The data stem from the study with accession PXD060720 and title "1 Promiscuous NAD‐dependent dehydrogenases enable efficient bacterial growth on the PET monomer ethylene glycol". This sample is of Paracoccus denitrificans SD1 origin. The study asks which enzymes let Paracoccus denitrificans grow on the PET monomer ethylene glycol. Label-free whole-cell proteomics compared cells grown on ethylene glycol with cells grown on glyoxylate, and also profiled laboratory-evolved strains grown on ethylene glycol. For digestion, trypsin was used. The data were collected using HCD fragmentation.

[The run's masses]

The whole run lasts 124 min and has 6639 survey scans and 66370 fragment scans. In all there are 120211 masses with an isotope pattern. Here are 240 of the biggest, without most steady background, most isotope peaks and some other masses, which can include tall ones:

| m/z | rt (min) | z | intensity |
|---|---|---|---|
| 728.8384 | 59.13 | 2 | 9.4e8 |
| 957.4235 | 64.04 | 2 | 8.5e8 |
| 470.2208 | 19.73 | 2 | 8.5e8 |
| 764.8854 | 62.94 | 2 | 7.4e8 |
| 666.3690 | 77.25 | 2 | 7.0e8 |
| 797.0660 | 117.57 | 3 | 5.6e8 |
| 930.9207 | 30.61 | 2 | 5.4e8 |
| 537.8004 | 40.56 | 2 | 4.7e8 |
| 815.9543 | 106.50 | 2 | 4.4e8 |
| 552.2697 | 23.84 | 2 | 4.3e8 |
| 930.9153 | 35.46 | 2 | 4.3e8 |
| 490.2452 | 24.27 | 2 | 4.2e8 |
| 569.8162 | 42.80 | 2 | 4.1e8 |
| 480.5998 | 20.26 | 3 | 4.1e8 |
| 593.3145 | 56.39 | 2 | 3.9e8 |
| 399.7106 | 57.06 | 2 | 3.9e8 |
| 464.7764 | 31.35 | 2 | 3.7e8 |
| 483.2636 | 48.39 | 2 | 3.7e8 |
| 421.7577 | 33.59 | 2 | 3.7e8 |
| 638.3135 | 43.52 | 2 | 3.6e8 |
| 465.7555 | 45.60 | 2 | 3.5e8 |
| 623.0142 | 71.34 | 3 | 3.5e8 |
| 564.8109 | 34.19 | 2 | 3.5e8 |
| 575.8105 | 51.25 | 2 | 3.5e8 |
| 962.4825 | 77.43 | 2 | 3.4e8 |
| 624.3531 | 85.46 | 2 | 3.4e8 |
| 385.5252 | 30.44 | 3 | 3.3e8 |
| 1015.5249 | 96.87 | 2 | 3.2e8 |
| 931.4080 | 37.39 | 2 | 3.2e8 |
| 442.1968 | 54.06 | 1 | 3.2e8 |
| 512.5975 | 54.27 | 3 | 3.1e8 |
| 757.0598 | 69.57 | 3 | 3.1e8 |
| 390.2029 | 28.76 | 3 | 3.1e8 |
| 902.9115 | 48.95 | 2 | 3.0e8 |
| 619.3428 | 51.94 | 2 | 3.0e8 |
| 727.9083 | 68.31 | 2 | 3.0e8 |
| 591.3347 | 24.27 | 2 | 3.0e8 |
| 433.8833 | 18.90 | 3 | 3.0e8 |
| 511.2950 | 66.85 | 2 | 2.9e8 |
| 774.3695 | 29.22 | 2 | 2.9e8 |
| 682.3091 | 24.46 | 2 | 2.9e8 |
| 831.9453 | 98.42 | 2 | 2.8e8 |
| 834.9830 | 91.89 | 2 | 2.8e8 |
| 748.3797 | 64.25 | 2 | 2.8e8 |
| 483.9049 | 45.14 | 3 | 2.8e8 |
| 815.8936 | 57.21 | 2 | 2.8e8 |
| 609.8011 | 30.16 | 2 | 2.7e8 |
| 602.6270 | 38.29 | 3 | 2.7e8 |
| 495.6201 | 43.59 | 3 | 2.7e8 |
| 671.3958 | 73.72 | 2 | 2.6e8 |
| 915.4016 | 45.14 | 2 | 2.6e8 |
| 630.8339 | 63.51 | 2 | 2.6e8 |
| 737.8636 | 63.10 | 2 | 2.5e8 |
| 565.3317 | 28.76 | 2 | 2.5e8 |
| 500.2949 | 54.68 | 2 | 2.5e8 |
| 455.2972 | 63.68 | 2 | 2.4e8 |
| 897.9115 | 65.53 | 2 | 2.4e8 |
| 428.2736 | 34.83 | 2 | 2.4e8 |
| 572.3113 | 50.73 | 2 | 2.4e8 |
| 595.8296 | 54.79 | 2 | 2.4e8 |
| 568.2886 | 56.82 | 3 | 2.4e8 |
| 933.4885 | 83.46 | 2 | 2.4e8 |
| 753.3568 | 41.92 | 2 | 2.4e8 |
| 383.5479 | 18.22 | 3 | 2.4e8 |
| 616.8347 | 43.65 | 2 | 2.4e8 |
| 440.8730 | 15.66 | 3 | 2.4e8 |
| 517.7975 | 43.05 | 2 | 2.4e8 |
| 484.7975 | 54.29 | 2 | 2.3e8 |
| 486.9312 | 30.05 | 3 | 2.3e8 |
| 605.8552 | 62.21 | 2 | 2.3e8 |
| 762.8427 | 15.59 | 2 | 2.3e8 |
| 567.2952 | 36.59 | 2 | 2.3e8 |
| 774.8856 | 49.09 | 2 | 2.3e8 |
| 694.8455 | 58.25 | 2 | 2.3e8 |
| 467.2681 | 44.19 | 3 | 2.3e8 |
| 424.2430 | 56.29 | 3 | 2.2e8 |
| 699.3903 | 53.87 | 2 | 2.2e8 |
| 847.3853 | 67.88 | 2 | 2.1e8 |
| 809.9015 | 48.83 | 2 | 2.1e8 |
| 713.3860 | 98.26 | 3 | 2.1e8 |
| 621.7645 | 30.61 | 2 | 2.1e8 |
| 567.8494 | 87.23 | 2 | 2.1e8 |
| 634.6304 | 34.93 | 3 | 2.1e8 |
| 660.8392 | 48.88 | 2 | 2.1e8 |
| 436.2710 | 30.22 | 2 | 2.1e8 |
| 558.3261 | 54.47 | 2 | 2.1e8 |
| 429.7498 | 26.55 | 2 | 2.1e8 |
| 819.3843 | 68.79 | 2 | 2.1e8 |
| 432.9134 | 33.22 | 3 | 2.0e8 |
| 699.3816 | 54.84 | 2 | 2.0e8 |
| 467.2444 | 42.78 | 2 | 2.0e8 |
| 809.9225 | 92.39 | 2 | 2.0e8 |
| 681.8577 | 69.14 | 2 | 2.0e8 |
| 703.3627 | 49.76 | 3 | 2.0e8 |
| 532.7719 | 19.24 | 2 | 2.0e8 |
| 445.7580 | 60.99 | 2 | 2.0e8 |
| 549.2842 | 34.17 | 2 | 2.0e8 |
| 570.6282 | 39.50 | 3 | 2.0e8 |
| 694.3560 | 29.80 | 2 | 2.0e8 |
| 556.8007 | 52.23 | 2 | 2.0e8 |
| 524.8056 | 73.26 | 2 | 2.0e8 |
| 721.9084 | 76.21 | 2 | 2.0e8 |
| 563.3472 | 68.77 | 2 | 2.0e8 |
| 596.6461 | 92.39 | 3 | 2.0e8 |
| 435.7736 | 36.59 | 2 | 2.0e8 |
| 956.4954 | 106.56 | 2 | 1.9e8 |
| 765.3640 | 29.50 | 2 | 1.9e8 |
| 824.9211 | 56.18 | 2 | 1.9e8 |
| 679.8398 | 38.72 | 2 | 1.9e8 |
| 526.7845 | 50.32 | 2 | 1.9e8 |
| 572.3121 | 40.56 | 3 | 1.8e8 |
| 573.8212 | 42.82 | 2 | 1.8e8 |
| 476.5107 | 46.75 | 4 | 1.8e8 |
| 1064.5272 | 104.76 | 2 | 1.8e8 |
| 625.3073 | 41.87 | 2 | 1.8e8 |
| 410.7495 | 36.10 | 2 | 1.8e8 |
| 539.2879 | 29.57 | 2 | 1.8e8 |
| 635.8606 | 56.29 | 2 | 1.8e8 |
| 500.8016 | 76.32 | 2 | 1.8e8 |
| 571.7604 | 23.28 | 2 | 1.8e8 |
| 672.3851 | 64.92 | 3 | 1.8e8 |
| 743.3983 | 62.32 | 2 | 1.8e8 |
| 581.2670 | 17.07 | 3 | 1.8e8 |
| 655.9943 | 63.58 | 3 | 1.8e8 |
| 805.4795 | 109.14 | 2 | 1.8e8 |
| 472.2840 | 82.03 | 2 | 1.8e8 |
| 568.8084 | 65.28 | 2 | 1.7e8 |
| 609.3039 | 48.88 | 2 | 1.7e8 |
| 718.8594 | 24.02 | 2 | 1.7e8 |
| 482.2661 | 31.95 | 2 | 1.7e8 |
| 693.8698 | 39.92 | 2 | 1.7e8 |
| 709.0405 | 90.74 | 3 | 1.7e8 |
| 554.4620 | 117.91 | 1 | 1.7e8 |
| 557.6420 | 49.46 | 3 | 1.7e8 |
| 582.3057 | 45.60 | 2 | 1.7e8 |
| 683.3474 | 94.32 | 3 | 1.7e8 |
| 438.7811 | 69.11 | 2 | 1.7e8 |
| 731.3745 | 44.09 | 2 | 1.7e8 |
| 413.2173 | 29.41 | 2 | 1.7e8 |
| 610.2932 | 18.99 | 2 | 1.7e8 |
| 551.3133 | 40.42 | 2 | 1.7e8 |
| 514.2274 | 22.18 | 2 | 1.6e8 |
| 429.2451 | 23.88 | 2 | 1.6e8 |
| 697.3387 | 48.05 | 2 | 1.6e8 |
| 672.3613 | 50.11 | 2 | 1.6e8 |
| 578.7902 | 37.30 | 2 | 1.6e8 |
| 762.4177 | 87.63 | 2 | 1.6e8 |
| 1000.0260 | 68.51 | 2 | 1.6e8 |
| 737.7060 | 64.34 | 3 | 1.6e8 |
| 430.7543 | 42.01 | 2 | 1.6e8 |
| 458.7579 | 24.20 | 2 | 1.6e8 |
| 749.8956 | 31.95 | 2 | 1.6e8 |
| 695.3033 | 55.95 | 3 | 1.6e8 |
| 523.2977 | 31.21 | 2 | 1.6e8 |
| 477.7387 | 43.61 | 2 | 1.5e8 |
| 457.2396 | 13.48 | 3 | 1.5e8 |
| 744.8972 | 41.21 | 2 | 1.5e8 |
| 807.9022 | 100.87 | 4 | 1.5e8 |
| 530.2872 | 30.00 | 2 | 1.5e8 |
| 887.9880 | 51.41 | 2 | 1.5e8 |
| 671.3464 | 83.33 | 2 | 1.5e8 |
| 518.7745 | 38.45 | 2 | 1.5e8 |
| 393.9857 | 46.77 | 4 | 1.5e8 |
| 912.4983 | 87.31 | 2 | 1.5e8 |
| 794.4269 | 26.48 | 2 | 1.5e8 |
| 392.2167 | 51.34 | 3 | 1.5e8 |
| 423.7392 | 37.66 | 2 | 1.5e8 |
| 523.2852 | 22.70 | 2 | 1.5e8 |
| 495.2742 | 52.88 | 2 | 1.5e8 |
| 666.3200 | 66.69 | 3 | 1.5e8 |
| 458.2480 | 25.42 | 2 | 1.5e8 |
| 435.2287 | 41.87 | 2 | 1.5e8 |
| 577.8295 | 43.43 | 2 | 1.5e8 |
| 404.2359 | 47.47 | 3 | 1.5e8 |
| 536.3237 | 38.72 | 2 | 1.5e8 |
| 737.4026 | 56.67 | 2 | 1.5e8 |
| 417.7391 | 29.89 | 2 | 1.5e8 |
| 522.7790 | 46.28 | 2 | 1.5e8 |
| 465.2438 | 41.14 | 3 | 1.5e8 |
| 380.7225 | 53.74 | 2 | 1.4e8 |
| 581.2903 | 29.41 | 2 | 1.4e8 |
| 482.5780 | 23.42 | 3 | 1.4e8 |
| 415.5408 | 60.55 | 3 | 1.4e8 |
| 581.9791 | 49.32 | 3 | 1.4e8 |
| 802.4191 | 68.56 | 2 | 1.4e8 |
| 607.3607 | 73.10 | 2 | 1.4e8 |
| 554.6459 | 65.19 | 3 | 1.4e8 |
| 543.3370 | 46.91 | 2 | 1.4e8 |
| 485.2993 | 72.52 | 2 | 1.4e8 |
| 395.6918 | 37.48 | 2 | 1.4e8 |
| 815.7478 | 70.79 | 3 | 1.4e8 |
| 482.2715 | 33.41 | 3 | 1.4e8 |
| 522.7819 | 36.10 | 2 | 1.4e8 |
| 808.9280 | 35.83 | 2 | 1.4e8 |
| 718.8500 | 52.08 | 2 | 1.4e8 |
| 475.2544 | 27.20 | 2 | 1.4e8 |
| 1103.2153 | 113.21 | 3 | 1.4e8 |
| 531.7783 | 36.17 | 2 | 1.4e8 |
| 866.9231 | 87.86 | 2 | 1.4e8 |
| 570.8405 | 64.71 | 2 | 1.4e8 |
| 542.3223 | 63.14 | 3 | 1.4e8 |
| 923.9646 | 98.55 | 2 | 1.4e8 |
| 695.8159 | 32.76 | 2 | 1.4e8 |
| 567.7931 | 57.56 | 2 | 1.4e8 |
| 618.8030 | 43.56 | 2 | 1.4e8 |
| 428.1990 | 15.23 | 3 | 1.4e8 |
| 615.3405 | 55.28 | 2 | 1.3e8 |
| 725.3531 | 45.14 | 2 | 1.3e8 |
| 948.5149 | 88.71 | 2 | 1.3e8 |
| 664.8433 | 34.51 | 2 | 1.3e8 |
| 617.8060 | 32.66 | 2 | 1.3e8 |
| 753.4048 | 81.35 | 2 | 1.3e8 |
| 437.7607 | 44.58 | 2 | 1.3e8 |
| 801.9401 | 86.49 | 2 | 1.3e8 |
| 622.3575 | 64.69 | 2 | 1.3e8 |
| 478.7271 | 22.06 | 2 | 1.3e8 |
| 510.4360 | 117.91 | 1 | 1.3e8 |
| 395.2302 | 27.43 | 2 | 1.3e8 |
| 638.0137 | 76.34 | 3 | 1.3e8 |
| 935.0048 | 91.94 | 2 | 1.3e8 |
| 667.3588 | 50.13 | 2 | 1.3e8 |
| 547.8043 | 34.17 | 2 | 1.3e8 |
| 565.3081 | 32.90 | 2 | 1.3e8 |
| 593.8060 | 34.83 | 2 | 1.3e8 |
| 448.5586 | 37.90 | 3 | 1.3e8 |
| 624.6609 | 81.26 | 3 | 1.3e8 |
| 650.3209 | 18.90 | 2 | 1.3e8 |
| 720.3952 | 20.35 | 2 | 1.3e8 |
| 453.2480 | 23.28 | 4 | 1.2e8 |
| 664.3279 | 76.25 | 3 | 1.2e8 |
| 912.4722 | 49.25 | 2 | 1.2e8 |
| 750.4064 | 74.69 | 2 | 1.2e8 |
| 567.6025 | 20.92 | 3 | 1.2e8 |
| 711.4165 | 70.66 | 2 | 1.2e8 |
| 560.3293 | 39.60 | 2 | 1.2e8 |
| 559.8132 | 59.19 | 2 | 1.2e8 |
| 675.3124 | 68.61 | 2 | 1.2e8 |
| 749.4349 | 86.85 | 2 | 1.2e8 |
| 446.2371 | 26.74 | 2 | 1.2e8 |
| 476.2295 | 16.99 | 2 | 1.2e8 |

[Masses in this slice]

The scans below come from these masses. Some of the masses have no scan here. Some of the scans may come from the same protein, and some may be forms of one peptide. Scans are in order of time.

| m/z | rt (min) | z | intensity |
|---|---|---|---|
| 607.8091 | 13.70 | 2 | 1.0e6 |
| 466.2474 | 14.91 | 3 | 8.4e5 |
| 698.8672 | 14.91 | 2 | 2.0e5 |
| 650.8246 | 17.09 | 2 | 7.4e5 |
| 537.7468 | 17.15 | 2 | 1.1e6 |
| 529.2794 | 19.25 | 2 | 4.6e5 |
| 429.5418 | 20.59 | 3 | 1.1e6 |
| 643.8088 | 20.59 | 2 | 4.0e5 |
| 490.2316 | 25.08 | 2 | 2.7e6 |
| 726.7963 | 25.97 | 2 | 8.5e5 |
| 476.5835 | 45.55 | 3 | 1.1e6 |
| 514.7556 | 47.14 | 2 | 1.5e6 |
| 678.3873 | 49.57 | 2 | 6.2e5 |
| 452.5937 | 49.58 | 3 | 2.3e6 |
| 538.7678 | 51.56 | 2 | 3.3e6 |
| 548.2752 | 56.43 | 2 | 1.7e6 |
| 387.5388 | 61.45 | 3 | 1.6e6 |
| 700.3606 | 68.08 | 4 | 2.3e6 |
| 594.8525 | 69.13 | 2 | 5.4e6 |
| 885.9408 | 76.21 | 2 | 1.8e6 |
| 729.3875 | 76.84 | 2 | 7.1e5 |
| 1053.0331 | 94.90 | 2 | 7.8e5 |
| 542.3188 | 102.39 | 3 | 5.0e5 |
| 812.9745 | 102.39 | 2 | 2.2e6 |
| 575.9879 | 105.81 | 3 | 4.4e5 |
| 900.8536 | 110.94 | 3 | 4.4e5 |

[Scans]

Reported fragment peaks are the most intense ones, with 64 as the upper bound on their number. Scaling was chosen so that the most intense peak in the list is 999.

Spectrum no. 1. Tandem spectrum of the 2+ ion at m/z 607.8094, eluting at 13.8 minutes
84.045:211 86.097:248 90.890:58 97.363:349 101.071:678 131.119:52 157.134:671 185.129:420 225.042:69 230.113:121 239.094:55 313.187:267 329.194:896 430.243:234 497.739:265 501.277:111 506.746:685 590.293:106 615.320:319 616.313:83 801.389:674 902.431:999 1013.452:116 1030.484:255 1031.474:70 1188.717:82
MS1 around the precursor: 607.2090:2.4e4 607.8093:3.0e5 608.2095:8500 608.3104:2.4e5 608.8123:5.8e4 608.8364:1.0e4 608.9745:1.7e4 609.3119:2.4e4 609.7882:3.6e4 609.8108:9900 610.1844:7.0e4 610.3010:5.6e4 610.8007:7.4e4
Identified fragments: y3 +PGR 329.194 | y4 +T 430.243 | y5 +A 501.277 | y6 +N 615.320 | y8 +GE 801.389 | y9 +T 902.431 | y10 +Q 1030.484 | b2 +AL 185.129 | b3 +Q 313.187 | y10-NH3 1013.452 | y10-H2O++ 506.746 | a2 157.134 | internal QT 230.113 | immonium E-H2O 84.045 | immonium L/I 86.097 | immonium Q 101.071
Shortlist:
- ALQTGENATPGR, high
Source protein: Capsule polysaccharide biosynthesis (Pden_3555, A1B7Y1)

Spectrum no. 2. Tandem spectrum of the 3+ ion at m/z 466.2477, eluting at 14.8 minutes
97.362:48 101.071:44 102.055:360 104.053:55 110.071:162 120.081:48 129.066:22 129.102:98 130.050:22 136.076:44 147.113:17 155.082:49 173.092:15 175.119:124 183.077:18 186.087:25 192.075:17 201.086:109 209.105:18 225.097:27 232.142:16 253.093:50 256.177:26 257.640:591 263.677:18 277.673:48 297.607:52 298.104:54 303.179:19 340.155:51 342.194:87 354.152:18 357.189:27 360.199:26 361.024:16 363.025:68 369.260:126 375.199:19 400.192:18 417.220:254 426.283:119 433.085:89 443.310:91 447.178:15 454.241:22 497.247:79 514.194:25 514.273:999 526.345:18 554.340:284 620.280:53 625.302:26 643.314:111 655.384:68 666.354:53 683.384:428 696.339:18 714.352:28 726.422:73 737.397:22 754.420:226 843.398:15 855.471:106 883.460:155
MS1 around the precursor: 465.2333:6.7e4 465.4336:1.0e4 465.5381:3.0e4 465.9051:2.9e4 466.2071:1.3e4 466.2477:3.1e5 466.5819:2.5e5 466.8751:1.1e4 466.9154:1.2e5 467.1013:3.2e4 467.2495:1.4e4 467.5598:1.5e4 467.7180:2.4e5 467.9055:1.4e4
Identified fragments: y1 +R 175.119 | y2 +Q 303.179 | y3 +G 360.199 | y4 +G 417.220 | y5 +P 514.273 | y5++ 257.640 | y6 +E 643.314 | y7 +A 714.352 | y8 +E 843.398 | b2 +RV 256.177 | b3 +L 369.260 | b4 +G 426.283 | b5 +Q 554.340 | b5++ 277.673 | b6 +E 683.384 | b6++ 342.194 | b7 +A 754.420 | b8 +E 883.460 | y4-NH3 400.192 | y5-NH3 497.247 | y6-H2O 625.302 | y7-H2O 696.339 | b2-NH3++ 120.081 | b6-NH3 666.354 | b7-NH3 737.397 | a5 526.345 | a6 655.384 | a7 726.422 | a8 855.471 | internal PG 155.082 | internal EA-CO 173.092 | internal EA-H2O 183.077 | internal GQ 186.087 | internal EA 201.086 | immonium Q 101.071 | immonium E 102.055
Shortlist:
- RVLGQEAEPGGQR, high
Source protein: Capsule polysaccharide biosynthesis (Pden_3555, A1B7Y1)

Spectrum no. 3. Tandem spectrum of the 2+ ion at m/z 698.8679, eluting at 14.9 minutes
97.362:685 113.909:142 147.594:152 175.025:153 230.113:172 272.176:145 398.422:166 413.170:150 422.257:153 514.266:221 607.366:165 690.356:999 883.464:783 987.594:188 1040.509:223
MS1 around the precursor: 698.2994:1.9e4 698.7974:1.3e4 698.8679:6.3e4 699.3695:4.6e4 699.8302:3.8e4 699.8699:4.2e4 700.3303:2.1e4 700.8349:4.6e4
Identified fragments: y5 514.266 | b8 883.464 | p-NH3++ 690.356
Shortlist:
- RVLGQEAEPGGQR, low
Source protein: Capsule polysaccharide biosynthesis (Pden_3555, A1B7Y1), if the peptide is right

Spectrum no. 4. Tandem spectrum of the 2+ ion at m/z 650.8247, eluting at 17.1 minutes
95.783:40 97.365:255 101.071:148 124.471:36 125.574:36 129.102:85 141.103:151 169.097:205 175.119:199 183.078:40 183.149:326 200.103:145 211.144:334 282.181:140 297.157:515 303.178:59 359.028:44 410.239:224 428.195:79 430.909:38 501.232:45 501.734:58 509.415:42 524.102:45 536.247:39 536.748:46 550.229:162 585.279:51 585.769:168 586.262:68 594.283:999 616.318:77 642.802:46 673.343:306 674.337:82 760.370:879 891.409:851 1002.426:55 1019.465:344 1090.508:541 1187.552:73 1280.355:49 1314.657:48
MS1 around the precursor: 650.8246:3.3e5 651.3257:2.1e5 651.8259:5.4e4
Identified fragments: y1 +R 175.119 | y2 +Q 303.178 | y5 +GQQ 616.318 | y6 +G 673.343 | y7 +S 760.370 | y8 +M 891.409 | y9 +Q 1019.465 | y10 +A 1090.508 | y11 +P 1187.552 | y11++ 594.283 | b2 +LP 211.144 | b3 +A 282.181 | b4 +Q 410.239 | y9-H2O++ 501.232 | y10-H2O++ 536.748 | y11-H2O++ 585.279 | y11-NH3++ 585.769 | a2 183.149 | internal PA-CO 141.103 | internal PA 169.097 | internal AQ 200.103 | internal PAQ 297.157 | internal PAQM 428.195 | immonium Q 101.071
Shortlist:
- LPAQMSGGQQQR, high
Source protein: Spermidine/putrescine import ATP-binding protein PotA (potA, A1BAX0)

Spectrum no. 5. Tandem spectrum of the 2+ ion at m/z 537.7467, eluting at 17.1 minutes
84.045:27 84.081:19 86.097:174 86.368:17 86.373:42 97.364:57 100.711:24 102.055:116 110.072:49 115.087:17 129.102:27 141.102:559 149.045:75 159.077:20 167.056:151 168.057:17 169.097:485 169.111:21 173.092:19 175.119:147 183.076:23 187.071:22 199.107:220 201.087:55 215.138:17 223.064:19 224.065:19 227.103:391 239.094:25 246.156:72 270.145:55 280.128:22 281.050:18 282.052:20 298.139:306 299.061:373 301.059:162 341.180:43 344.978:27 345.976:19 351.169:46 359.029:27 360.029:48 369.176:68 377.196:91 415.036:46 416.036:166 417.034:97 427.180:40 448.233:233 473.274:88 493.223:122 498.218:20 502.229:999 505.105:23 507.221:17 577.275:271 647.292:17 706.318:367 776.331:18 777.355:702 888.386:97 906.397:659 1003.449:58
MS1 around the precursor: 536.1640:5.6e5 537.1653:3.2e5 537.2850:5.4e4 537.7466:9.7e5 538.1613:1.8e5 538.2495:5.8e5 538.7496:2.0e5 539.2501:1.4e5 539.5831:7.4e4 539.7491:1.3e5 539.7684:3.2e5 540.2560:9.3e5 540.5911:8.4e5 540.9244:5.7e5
Identified fragments: y1 +R 175.119 | y2 +A 246.156 | y3 +M 377.196 | y4 +A 448.233 | y5 +E 577.275 | y6 +E 706.318 | y7 +A 777.355 | y8 +E 906.397 | y9 +P 1003.449 | y9++ 502.229 | b2 +AP 169.097 | b3 +E 298.139 | b4 +A 369.176 | b5 +E 498.218 | y8-H2O 888.386 | y9-H2O++ 493.223 | b3-H2O 280.128 | b4-H2O 351.169 | a2 141.102 | a3 270.145 | a4 341.180 | internal EA-CO 173.092 | internal EA-H2O 183.076 | internal PE-CO 199.107 | internal EA 201.087 | internal PE 227.103 | internal PEAE 427.180 | immonium E-H2O 84.045 | immonium E 102.055
Shortlist:
- APEAEEAMAR, high
Source protein: Capsule polysaccharide biosynthesis (Pden_3555, A1B7Y1)

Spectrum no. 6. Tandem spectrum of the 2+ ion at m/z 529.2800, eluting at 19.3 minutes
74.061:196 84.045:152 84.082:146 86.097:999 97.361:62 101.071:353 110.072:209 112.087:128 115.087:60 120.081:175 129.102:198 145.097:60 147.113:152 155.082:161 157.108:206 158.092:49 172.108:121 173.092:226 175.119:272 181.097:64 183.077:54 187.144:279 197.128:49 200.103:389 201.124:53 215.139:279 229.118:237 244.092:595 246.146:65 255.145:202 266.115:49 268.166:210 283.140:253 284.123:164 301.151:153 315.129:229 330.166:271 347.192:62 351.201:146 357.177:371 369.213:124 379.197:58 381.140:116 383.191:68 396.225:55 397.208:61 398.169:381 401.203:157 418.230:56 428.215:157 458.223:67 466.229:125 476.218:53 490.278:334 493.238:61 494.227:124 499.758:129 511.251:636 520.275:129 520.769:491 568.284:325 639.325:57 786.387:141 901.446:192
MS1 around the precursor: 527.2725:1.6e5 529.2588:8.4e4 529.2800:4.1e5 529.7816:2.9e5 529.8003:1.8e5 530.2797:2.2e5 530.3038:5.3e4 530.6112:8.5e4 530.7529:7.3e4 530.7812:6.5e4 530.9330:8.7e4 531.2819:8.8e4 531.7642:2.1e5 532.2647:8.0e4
Identified fragments: y1 +R 175.119 | y4 +AFP 490.278 | y9 901.446 | b6 568.284 | b7 +A 639.325 | b8 +F 786.387 | y1-H2O 157.108 | y1-NH3 158.092 | y2-NH3 255.145 | y6-NH3++ 330.166 | p-H2O++ 520.275 | p-NH3++ 520.769 | internal AGA 200.103 | internal GAD 244.092 | internal AGAD 315.129 | immonium R-NH3 112.087 | immonium F 120.081
Shortlist:
- RPAGADAFPR, high
Source protein: Ppx/GppA phosphatase (Pden_3989, A1B961)

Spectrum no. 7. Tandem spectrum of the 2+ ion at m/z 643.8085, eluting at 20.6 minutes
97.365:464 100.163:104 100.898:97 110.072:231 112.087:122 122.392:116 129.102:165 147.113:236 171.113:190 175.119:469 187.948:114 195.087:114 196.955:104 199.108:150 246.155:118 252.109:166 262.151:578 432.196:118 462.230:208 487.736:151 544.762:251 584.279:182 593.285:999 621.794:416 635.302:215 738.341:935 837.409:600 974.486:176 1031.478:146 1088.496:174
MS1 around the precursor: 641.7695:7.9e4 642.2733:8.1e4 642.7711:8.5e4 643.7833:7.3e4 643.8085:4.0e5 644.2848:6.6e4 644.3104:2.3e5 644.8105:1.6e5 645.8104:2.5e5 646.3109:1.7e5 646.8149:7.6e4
Identified fragments: y1 +R 175.119 | y2 +S 262.151 | y4 +AE 462.230 | y6 +FE 738.341 | y7 +V 837.409 | y8++ +H 487.736 | y9 +G 1031.478 | y10++ +G 544.762 | y11++ +P 593.285 | b2 +TP 199.108 | y11-H2O++ 584.279 | b5-H2O 432.196 | a2 171.113 | p-NH3++ 635.302 | internal GH 195.087 | internal GGH 252.109 | immonium H 110.072 | immonium R-NH3 112.087
Shortlist:
- TPGGHVFEAESR, high
Source protein: Spermidine/putrescine import ATP-binding protein PotA (potA, A1BAX0)

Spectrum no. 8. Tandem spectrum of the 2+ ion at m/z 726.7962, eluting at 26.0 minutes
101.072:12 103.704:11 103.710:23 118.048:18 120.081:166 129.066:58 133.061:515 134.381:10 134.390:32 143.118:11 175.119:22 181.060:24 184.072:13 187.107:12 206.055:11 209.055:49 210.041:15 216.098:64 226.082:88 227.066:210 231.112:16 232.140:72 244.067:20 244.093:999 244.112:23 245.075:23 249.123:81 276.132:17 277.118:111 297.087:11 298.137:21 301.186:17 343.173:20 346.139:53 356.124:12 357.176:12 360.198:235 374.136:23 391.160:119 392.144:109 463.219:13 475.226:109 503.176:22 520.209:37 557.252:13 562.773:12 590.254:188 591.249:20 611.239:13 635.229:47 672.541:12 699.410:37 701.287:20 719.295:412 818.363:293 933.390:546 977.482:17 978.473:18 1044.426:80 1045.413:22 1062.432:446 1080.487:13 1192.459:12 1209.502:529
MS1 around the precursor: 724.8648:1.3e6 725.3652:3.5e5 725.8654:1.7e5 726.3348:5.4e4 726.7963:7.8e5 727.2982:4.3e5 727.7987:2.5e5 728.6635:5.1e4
Identified fragments: y1 +R 175.119 | y2 +G 232.140 | y3 +Q 360.198 | y4 +D 475.226 | y5 +D 590.254 | y6 +E 719.295 | y7 +V 818.363 | y8 +D 933.390 | y9 +E 1062.432 | y10 +F 1209.502 | b2 +DQ 244.093 | b3 +F 391.160 | b5 +ED 635.229 | y3-NH3 343.173 | y6-H2O 701.287 | y9-H2O 1044.426 | y9-NH3 1045.413 | b2-H2O 226.082 | b2-NH3 227.066 | b3-NH3 374.136 | b4-NH3 503.176 | a2 216.098 | internal ED 245.075 | internal FE-CO 249.123 | internal QF 276.132 | internal FE 277.118 | internal FED 392.144 | immonium Q 101.072 | immonium F 120.081
Shortlist:
- DQFEDVEDDQGR, high
Source protein: Ppx/GppA phosphatase (Pden_3989, A1B961)

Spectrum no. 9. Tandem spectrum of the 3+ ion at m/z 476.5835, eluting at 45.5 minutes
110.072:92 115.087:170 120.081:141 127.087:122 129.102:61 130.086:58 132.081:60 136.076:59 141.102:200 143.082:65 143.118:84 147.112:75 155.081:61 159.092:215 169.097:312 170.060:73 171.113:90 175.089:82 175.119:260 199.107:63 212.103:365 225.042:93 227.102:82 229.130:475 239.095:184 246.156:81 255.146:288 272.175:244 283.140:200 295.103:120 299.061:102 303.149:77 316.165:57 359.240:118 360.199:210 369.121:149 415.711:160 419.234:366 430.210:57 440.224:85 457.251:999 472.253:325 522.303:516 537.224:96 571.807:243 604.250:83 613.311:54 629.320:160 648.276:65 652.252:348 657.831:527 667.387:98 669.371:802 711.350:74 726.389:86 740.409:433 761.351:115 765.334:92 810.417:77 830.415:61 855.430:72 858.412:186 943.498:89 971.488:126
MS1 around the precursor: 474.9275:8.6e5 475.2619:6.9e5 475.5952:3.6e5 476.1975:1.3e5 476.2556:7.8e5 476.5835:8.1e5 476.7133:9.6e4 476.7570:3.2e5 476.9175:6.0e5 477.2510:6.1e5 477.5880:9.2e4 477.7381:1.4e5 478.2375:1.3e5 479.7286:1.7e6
Identified fragments: y1 +R 175.119 | y2 +A 246.156 | y4 +GG 360.199 | y5 +P 457.251 | y5++ 229.130 | y7 +PL 667.387 | y11++ 571.807 | y12++ +D 629.320 | y13++ +G 657.831 | b2 +LG 171.113 | b7 761.351 | b8 +P 858.412 | b9 +L 971.488 | y5-NH3 440.224 | a2 143.118 | a8 830.415 | a9 943.498 | internal PGG 212.103 | internal PGGA 283.140 | immonium F 120.081
Shortlist:
- LGDGFRDPLPGGAR, high
Source protein: Ppx/GppA phosphatase (Pden_3989, A1B961)

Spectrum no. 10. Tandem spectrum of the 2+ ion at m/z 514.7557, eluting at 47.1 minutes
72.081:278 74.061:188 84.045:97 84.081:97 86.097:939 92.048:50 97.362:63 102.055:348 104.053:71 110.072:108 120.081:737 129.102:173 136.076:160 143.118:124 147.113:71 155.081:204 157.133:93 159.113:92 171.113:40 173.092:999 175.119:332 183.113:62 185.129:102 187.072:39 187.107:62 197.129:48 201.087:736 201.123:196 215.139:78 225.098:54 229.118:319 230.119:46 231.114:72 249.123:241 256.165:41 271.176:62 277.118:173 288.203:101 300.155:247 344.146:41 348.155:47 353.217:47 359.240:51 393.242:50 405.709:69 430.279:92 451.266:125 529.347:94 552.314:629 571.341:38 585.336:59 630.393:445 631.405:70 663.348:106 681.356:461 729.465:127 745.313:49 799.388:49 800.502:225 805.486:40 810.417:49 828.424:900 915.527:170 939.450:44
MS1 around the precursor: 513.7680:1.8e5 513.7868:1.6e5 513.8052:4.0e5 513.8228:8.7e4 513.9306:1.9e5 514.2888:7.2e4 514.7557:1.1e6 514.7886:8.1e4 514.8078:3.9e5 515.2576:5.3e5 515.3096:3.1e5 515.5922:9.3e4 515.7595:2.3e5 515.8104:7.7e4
Identified fragments: y1 +R 175.119 | y2 +L 288.203 | y3 +Y 451.266 | y4 +T 552.314 | y5 +E 681.356 | y6 +F 828.424 | b2 +AE 201.087 | b3 +F 348.155 | y2-NH3 271.176 | y5-H2O 663.348 | y6-H2O 810.417 | y6-H2O++ 405.709 | y7-H2O 939.450 | a2 173.092 | internal EF-CO 249.123 | internal EF 277.118 | immonium T 74.061 | immonium E-H2O 84.045 | immonium L/I 86.097 | immonium E 102.055 | immonium F 120.081 | immonium Y 136.076
Shortlist:
- AEFETYLR, high
Source protein: Capsule polysaccharide biosynthesis (Pden_3555, A1B7Y1)
Probable co-eluting peptide: IDAVTVAAIR [z=2] - b2 229.118 | b3 300.155 | y3 359.240 | y4 430.279 | y5 529.347 | y6 630.393 | y7 729.465 | y8 800.502 | y9 915.527

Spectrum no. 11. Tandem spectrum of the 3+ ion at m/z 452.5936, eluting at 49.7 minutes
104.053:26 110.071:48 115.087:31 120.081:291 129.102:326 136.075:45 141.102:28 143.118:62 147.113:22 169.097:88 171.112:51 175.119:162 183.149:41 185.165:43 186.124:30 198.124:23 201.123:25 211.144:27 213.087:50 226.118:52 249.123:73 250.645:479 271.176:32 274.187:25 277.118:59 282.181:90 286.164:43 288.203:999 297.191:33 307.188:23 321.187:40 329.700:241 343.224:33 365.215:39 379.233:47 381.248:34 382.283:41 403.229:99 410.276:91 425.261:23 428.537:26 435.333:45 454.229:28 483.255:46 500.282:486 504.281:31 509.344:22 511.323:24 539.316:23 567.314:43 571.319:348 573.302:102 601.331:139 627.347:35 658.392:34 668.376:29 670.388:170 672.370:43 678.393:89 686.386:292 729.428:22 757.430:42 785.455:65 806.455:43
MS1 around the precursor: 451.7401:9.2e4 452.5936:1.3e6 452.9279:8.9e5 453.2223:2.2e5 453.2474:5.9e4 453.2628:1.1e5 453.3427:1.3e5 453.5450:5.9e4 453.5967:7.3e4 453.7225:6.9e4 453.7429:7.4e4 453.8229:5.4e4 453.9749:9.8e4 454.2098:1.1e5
Identified fragments: y1 +R 175.119 | y2 +I 288.203 | y3 +D 403.229 | y4 +P 500.282 | y4++ 250.645 | y5 +A 571.319 | y5++ 286.164 | y6 +V 670.388 | b2 +FE 277.118 | b5 +KPA 573.302 | b6 +I 686.386 | b7 +V 785.455 | y2-NH3 271.176 | y4-NH3 483.255 | b6-H2O 668.376 | a2 249.123 | a6 658.392 | internal PA-CO 141.102 | internal VA-CO 143.118 | internal PA 169.097 | internal VA 171.112 | internal PD 213.087 | internal PAI 282.181 | internal KPA 297.191 | internal PAIV 381.248 | internal KPAI 410.276 | immonium F 120.081
Shortlist:
- FEKPAIVAPDIR, high
Source protein: Capsule polysaccharide biosynthesis (Pden_3555, A1B7Y1)

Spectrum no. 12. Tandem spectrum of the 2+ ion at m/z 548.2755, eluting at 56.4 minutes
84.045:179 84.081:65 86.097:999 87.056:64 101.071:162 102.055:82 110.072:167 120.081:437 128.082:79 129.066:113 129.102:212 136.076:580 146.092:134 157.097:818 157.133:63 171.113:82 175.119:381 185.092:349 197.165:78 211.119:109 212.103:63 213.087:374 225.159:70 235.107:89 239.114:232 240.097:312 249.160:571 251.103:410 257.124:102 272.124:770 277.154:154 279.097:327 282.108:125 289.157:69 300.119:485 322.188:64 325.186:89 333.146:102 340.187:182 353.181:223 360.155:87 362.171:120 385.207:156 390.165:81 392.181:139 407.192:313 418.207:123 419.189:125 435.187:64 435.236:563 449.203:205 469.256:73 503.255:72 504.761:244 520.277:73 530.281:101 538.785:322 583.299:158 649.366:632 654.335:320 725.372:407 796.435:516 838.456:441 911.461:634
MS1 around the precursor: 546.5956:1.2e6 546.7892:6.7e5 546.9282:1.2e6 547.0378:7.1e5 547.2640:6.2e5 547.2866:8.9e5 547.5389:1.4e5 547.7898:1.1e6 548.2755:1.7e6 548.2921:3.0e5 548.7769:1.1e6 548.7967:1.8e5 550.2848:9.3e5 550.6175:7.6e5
Identified fragments: y1 +R 175.119 | y3 +PY 435.236 | y5 +TL 649.366 | y5++ 325.186 | y6 +F 796.435 | y7 +D 911.461 | y8++ +P 504.761 | b2 +SP 185.092 | b3 +D 300.119 | y3-NH3 418.207 | b3-H2O 282.108 | a2 157.097 | a3 272.124 | internal PD 213.087 | internal PDF 360.155 | immonium L/I 86.097 | immonium F 120.081 | immonium Y 136.076
Shortlist:
- SPDFTLPYR, high
Source protein: Capsule polysaccharide biosynthesis (Pden_3555, A1B7Y1)

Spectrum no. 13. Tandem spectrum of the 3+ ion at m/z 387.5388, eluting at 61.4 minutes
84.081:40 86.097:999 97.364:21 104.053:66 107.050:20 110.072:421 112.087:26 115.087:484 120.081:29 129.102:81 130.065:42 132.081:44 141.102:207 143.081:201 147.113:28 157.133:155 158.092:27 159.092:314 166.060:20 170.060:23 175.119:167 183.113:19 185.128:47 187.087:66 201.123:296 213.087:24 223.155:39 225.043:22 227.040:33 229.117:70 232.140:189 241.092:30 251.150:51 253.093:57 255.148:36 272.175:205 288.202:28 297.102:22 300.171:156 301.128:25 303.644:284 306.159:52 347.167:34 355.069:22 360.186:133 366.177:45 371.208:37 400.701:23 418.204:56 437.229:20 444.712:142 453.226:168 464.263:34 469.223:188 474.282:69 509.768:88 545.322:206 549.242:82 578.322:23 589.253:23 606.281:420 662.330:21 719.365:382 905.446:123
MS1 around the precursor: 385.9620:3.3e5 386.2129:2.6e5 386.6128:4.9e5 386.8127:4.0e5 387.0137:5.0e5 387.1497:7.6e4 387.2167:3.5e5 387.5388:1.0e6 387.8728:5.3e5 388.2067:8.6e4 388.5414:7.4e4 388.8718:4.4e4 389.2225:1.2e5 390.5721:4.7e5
Identified fragments: y1 +R 175.119 | y2 +M 306.159 | y3 +Y 469.223 | y4 +H 606.281 | y4++ 303.644 | y5 +L 719.365 | y5++ 360.186 | y6 +W 905.446 | y6++ 453.226 | y7++ +L 509.768 | b2 +AA 143.081 | y1-NH3 158.092 | y4-NH3 589.253 | y6-NH3++ 444.712 | a2 115.087 | internal AL-CO 157.133 | internal AL 185.128 | internal LH-CO 223.155 | internal LH 251.150 | internal LW-CO 272.175 | internal LW 300.171 | internal HY 301.128 | internal ALW 371.208 | internal WLH 437.229 | immonium L/I 86.097 | immonium M 104.053 | immonium H 110.072 | immonium R-NH3 112.087 | immonium W 159.092
Shortlist:
- AALWLHYMR, high
Source protein: Capsule polysaccharide biosynthesis (Pden_3555, A1B7Y1)

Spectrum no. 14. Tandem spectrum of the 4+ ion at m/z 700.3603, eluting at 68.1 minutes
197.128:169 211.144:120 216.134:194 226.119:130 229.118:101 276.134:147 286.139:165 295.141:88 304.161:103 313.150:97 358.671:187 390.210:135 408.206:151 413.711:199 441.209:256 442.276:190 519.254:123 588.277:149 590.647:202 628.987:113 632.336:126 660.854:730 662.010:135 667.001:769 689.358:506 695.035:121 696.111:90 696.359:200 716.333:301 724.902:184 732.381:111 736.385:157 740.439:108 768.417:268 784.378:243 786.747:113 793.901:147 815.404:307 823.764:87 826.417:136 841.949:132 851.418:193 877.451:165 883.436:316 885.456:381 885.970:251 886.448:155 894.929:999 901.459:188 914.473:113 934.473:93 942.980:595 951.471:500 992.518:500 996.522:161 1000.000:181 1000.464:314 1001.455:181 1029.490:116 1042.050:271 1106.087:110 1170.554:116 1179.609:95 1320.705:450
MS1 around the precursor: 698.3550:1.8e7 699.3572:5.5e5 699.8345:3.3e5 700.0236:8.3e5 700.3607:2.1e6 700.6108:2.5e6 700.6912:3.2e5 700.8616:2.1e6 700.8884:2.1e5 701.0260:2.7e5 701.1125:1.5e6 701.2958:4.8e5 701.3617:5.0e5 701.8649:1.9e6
Identified fragments: y4 390.210 | y5 +E 519.254 | y6 +L 632.336 | y7 +G 689.358 | y8 +H 826.417 | y8++ 413.711 | y9 +G 883.436 | y10 +L 996.522 | y13 +PVQ 1320.705 | y13++ 660.854 | y14++ +K 724.902 | y15++ +S 768.417 | y16++ +F 841.949 | y17+++ +S 590.647 | y18++ +D 942.980 | y18+++ 628.987 | y19++ +V 992.518 | y19+++ 662.010 | y20++ +V 1042.050 | y20+++ 695.035 | y21++ +Q 1106.087 | y22++ +F 1179.609 | y22+++ 786.747 | y25+++ +GSQ 877.451 | b3 +PAG 226.119 | b4 +S 313.150 | b5 +Q 441.209 | b6 +F 588.277 | b7 +Q 716.333 | b8 +V 815.404 | b9 +V 914.473 | b10 +D 1029.490 | y18-NH3++ 934.473 | b4-H2O 295.141 | internal PV 197.128 | internal SK 216.134 | internal QF 276.134
Shortlist:
- PAGSQFQVVDSFSKPVQLGHGLEASGR, high
Source protein: Ppx/GppA phosphatase (Pden_3989, A1B961)

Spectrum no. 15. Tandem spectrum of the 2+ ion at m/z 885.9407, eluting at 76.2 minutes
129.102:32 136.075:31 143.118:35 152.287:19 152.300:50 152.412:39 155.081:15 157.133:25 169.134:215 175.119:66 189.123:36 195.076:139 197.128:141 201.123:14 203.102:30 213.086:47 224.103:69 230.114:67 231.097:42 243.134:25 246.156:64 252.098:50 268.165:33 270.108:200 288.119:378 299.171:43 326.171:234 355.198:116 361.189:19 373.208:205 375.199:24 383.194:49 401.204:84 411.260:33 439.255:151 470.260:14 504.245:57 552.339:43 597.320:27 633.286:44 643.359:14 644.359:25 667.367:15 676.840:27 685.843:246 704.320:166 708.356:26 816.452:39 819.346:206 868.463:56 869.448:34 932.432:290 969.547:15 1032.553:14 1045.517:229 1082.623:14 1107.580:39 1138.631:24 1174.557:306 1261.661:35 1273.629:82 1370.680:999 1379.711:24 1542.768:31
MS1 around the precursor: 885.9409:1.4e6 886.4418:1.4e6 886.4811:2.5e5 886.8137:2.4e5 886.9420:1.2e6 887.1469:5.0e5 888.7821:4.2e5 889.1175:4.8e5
Identified fragments: y1 +R 175.119 | y2 +A 246.156 | y3 +E 375.199 | y4 +E 504.245 | y5 +E 633.286 | y6 +A 704.320 | y7 +D 819.346 | y8 +I 932.432 | y9 +I 1045.517 | y10 +E 1174.557 | y11 +V 1273.629 | y12 +P 1370.680 | y12++ 685.843 | b2 +ET 231.097 | b3 +G 288.119 | b4 +L 401.204 | b6 +PV 597.320 | y12-H2O++ 676.840 | b2-H2O 213.086 | b3-H2O 270.108 | b4-H2O 383.194 | b7-H2O 708.356 | a2 203.102 | a4 373.208 | internal PV-CO 169.134 | internal PV 197.128 | internal EI 243.134 | internal GLP 268.165 | internal PVE 326.171 | internal LPVE 439.255 | internal PVEII 552.339 | internal PVEIID 667.367
Shortlist:
- ETGLPVEIIDAEEEAR, high
Source protein: Ppx/GppA phosphatase (Pden_3989, A1B961)

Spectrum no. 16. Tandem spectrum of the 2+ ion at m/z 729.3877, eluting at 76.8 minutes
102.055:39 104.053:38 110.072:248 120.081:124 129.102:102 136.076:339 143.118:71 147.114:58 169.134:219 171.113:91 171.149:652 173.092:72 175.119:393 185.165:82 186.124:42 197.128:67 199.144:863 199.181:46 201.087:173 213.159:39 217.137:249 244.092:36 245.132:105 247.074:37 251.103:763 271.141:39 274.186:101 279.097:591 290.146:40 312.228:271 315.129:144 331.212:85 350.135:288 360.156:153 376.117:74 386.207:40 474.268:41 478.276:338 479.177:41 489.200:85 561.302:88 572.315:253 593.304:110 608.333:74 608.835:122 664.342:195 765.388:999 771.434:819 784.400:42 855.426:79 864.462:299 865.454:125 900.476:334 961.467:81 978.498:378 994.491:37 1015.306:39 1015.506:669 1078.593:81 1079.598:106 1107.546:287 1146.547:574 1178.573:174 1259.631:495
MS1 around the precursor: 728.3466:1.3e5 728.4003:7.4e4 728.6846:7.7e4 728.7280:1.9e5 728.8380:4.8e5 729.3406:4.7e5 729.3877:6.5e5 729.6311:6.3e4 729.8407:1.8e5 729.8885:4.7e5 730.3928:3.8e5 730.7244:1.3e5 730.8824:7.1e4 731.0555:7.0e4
Identified fragments: y1 +R 175.119 | y2 +D 290.146 | y4 +AL 474.268 | y5 +S 561.302 | y7 +PL 771.434 | y8 +E 900.476 | y9 +D 1015.506 | y10 +M 1146.547 | y11 +L 1259.631 | b2 +VV 199.144 | b3 +L 312.228 | y3-NH3 386.207 | a2 171.149 | internal LMD 360.156 | internal MDE 376.117 | internal LMDE 489.200 | immonium E 102.055 | immonium M 104.053
Shortlist:
- VVLMDEPLSALDR, high
Source protein: Spermidine/putrescine import ATP-binding protein PotA (potA, A1BAX0)
Probable co-eluting peptide: DYAENVTADFGVR [z=2] - y2 274.186 | b2 279.097 | y3 331.212 | b3 350.135 | y4 478.276 | b4 479.177 | y5 593.304 | y6 664.342 | y7 765.388 | y8 864.462 | y9 978.498 | y10 1107.546 | y11 1178.573

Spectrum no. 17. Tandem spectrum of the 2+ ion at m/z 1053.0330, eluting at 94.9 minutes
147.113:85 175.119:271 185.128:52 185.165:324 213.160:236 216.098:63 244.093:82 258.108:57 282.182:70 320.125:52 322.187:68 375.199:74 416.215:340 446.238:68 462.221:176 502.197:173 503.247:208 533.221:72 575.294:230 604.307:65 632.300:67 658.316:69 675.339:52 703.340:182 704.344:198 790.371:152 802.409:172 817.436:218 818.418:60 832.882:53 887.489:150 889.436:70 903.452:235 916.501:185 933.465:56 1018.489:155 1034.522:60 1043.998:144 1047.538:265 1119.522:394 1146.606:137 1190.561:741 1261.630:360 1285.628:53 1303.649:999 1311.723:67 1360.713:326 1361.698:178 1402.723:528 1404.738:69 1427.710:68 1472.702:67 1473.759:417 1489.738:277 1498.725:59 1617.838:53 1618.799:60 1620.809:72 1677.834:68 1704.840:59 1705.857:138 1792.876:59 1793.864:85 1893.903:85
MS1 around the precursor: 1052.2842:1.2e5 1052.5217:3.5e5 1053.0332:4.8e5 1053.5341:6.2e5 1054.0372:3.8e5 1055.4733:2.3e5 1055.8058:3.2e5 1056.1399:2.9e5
Identified fragments: y1 +R 175.119 | y3 +AE 375.199 | y4 +A 446.238 | y7 +SQE 790.371 | y8 +L 903.452 | y9 +D 1018.489 | y10 +T 1119.522 | y11 +A 1190.561 | y12 +L 1303.649 | y14 +AV 1473.759 | y15 +F 1620.809 | y16 +G 1677.834 | y17 +D 1792.876 | b2 +LA 185.128 | b6 632.300 | b7 +A 703.340 | b8 +V 802.409 | b14 1402.723 | y12-H2O 1285.628 | a6 604.307 | internal VL-CO 185.165 | internal VL 213.160 | internal SQ 216.098 | internal QD 244.093 | internal QE 258.108 | internal DGF 320.125
Shortlist:
- LAQDGFAVLATDLSQEAAER, high
Source protein: Short-chain dehydrogenase/reductase SDR (Pden_3537, A1B7W3)

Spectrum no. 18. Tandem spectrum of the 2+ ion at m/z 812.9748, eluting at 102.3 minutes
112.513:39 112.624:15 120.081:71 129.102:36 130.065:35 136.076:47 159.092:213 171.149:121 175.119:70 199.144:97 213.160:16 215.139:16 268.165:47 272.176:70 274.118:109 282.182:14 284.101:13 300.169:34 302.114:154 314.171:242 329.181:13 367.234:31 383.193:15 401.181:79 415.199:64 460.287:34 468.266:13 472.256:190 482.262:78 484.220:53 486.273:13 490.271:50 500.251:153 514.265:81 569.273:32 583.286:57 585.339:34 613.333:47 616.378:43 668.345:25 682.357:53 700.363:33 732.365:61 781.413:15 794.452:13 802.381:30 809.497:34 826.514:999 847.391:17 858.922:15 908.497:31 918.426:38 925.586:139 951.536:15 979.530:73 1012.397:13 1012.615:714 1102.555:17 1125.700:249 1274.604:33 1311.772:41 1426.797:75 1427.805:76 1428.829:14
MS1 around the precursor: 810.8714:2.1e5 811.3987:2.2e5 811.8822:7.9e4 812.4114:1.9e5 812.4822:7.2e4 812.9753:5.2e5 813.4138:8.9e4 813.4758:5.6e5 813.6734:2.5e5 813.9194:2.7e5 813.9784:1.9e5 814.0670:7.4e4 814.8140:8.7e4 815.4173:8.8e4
Identified fragments: y1 +R 175.119 | y4 +ATL 460.287 | y6 +GV 616.378 | y8 +PL 826.514 | y9 +V 925.586 | y10 +S 1012.615 | y11 +I 1125.700 | y12 +W 1311.772 | y13 +D 1426.797 | b2 +VV 199.144 | b3 +D 314.171 | b4 +W 500.251 | b5 +I 613.333 | b6 +S 700.363 | b6-H2O 682.357 | a2 171.149 | a4 472.256 | a5 585.339 | internal TL 215.139 | internal PLG 268.165 | internal WI-CO 272.176 | internal DW-CO 274.118 | internal WI 300.169 | internal DW 302.114 | internal GVAT 329.181 | internal VPLG 367.234 | internal VDW 401.181 | internal DWI 415.199 | internal WISV 486.273 | internal VDWI 514.265 | immonium W 159.092 | y13 iso1 1427.805
Shortlist:
- VVDWISVPLGVATLR, high
Source protein: Ppx/GppA phosphatase (Pden_3989, A1B961)

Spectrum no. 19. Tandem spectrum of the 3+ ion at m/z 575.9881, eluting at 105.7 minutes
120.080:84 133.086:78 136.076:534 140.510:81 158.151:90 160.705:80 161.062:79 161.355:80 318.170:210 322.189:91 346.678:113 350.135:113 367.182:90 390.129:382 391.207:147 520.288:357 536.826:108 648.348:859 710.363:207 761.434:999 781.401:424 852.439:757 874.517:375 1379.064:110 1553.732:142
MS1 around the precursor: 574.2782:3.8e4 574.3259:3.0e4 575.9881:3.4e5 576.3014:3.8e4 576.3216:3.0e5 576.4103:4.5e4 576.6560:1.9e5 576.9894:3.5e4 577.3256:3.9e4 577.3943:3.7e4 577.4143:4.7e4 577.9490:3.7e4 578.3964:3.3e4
Identified fragments: y4 520.288 | y5 +Q 648.348 | y6 +L 761.434 | y7 +I 874.517 | b3 +HAL 322.189 | b7 710.363 | b8 +A 781.401 | b8++ 391.207 | b9 +A 852.439 | b6-H2O++ 318.170 | b7-H2O++ 346.678
Shortlist:
- HALIMSGAAILQTLMR, fairly high
Source protein: Ppx/GppA phosphatase (Pden_3989, A1B961)

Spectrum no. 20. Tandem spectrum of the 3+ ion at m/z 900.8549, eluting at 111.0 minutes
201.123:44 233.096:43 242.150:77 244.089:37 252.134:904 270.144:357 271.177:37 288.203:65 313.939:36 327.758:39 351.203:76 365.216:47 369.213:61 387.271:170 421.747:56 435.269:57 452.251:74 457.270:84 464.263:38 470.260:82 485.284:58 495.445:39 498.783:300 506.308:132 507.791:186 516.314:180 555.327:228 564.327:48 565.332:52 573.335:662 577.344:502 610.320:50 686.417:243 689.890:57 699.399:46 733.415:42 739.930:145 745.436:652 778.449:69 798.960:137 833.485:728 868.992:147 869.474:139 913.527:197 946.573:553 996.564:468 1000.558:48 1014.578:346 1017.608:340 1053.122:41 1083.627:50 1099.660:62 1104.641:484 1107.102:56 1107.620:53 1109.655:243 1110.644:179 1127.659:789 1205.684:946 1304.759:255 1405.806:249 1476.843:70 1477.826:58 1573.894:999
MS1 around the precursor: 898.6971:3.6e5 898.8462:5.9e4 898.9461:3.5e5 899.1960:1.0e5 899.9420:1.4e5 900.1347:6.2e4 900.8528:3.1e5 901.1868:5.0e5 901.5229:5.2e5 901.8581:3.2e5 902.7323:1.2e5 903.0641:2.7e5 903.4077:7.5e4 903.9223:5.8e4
Identified fragments: y2 +LR 288.203 | y3 +V 387.271 | y4 +E 516.314 | y5 +G 573.335 | y6 +L 686.417 | y7 +F 833.485 | y8 +L 946.573 | y9 +A 1017.608 | y10 +S 1104.641 | y11 +T 1205.684 | y12 +V 1304.759 | y13 +T 1405.806 | y14 +A 1476.843 | y15 +P 1573.894 | b4 435.269 | b5 +A 506.308 | b6 +A 577.344 | b8 +PA 745.436 | b9++ +P 421.747 | b10 +A 913.527 | b10++ 457.270 | b11 +T 1014.578 | b11++ 507.791 | b12 +L 1127.659 | b12++ 564.327 | b17++ 798.960 | y2-NH3 271.177 | y5-H2O 555.327 | y15-H2O++ 778.449 | b11-H2O 996.564 | b11-H2O++ 498.783 | b12-H2O 1109.655 | b15-H2O++ 689.890 | b19-H2O++ 868.992 | a12 1099.660 | internal TV 201.123 | internal PAT-H2O 252.134 | internal PAT 270.144 | internal PATV 369.213 | internal PATVT 470.260
Shortlist:
- IAIHAAPAPATLPATVTSALFLGEVLR, high
Source protein: Spermidine/putrescine import ATP-binding protein PotA (potA, A1BAX0)

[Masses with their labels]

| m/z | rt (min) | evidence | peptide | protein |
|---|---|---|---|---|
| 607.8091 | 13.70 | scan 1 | ALQTGENATPGR | Capsule polysaccharide biosynthesis (A1B7Y1) |
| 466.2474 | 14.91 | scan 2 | RVLGQEAEPGGQR | Capsule polysaccharide biosynthesis (A1B7Y1) |
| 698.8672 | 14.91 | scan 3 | RVLGQEAEPGGQR (uncertain) | Capsule polysaccharide biosynthesis (A1B7Y1), if the peptide is right |
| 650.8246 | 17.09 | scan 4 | LPAQMSGGQQQR | potA |
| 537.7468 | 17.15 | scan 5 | APEAEEAMAR | Capsule polysaccharide biosynthesis (A1B7Y1) |
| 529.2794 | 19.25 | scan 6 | RPAGADAFPR | Ppx/GppA phosphatase (A1B961) |
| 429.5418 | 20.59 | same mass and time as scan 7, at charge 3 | TPGGHVFEAESR | potA |
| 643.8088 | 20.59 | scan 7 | TPGGHVFEAESR | potA |
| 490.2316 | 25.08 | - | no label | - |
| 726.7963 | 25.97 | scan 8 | DQFEDVEDDQGR | Ppx/GppA phosphatase (A1B961) |
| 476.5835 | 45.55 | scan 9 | LGDGFRDPLPGGAR | Ppx/GppA phosphatase (A1B961) |
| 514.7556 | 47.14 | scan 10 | AEFETYLR | Capsule polysaccharide biosynthesis (A1B7Y1) |
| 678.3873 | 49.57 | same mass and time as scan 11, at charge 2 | FEKPAIVAPDIR | Capsule polysaccharide biosynthesis (A1B7Y1) |
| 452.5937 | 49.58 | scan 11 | FEKPAIVAPDIR | Capsule polysaccharide biosynthesis (A1B7Y1) |
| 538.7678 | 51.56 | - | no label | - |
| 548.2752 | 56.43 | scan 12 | SPDFTLPYR | Capsule polysaccharide biosynthesis (A1B7Y1) |
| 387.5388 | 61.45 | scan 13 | AALWLHYMR | Capsule polysaccharide biosynthesis (A1B7Y1) |
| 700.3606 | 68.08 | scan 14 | PAGSQFQVVDSFSKPVQLGHGLEASGR | Ppx/GppA phosphatase (A1B961) |
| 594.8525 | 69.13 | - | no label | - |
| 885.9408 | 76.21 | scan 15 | ETGLPVEIIDAEEEAR | Ppx/GppA phosphatase (A1B961) |
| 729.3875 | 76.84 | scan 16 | VVLMDEPLSALDR | potA |
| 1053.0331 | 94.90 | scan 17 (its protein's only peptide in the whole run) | LAQDGFAVLATDLSQEAAER | Short-chain dehydrogenase/reductase SDR (A1B7W3) (rests on one peptide) |
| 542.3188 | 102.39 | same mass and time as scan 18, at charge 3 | VVDWISVPLGVATLR | Ppx/GppA phosphatase (A1B961) |
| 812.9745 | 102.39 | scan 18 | VVDWISVPLGVATLR | Ppx/GppA phosphatase (A1B961) |
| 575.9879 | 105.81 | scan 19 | HALIMSGAAILQTLMR | Ppx/GppA phosphatase (A1B961) |
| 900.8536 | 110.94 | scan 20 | IAIHAAPAPATLPATVTSALFLGEVLR | potA |

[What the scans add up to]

- Scans 1, 2, 5, 10, 11, 12 and 13: 7 peptides of Capsule polysaccharide biosynthesis (Pden_3555, A1B7Y1). These scans cover residues 756-765, 911-930, 933-950, 973-984 and 988-1000 of its 1005 residues. Scan 3 may belong here too.
- Scans 4, 7, 16 and 20: 4 peptides of Spermidine/putrescine import ATP-binding protein PotA (potA, A1BAX0). These scans cover residues 159-170, 183-195, 285-296 and 313-339 of its 382 residues.
- Scans 6, 8, 9, 14, 15, 18 and 19: 7 peptides of Ppx/GppA phosphatase (Pden_3989, A1B961). These scans cover residues 5-14, 48-74, 126-141, 190-230 and 321-336 of its 374 residues.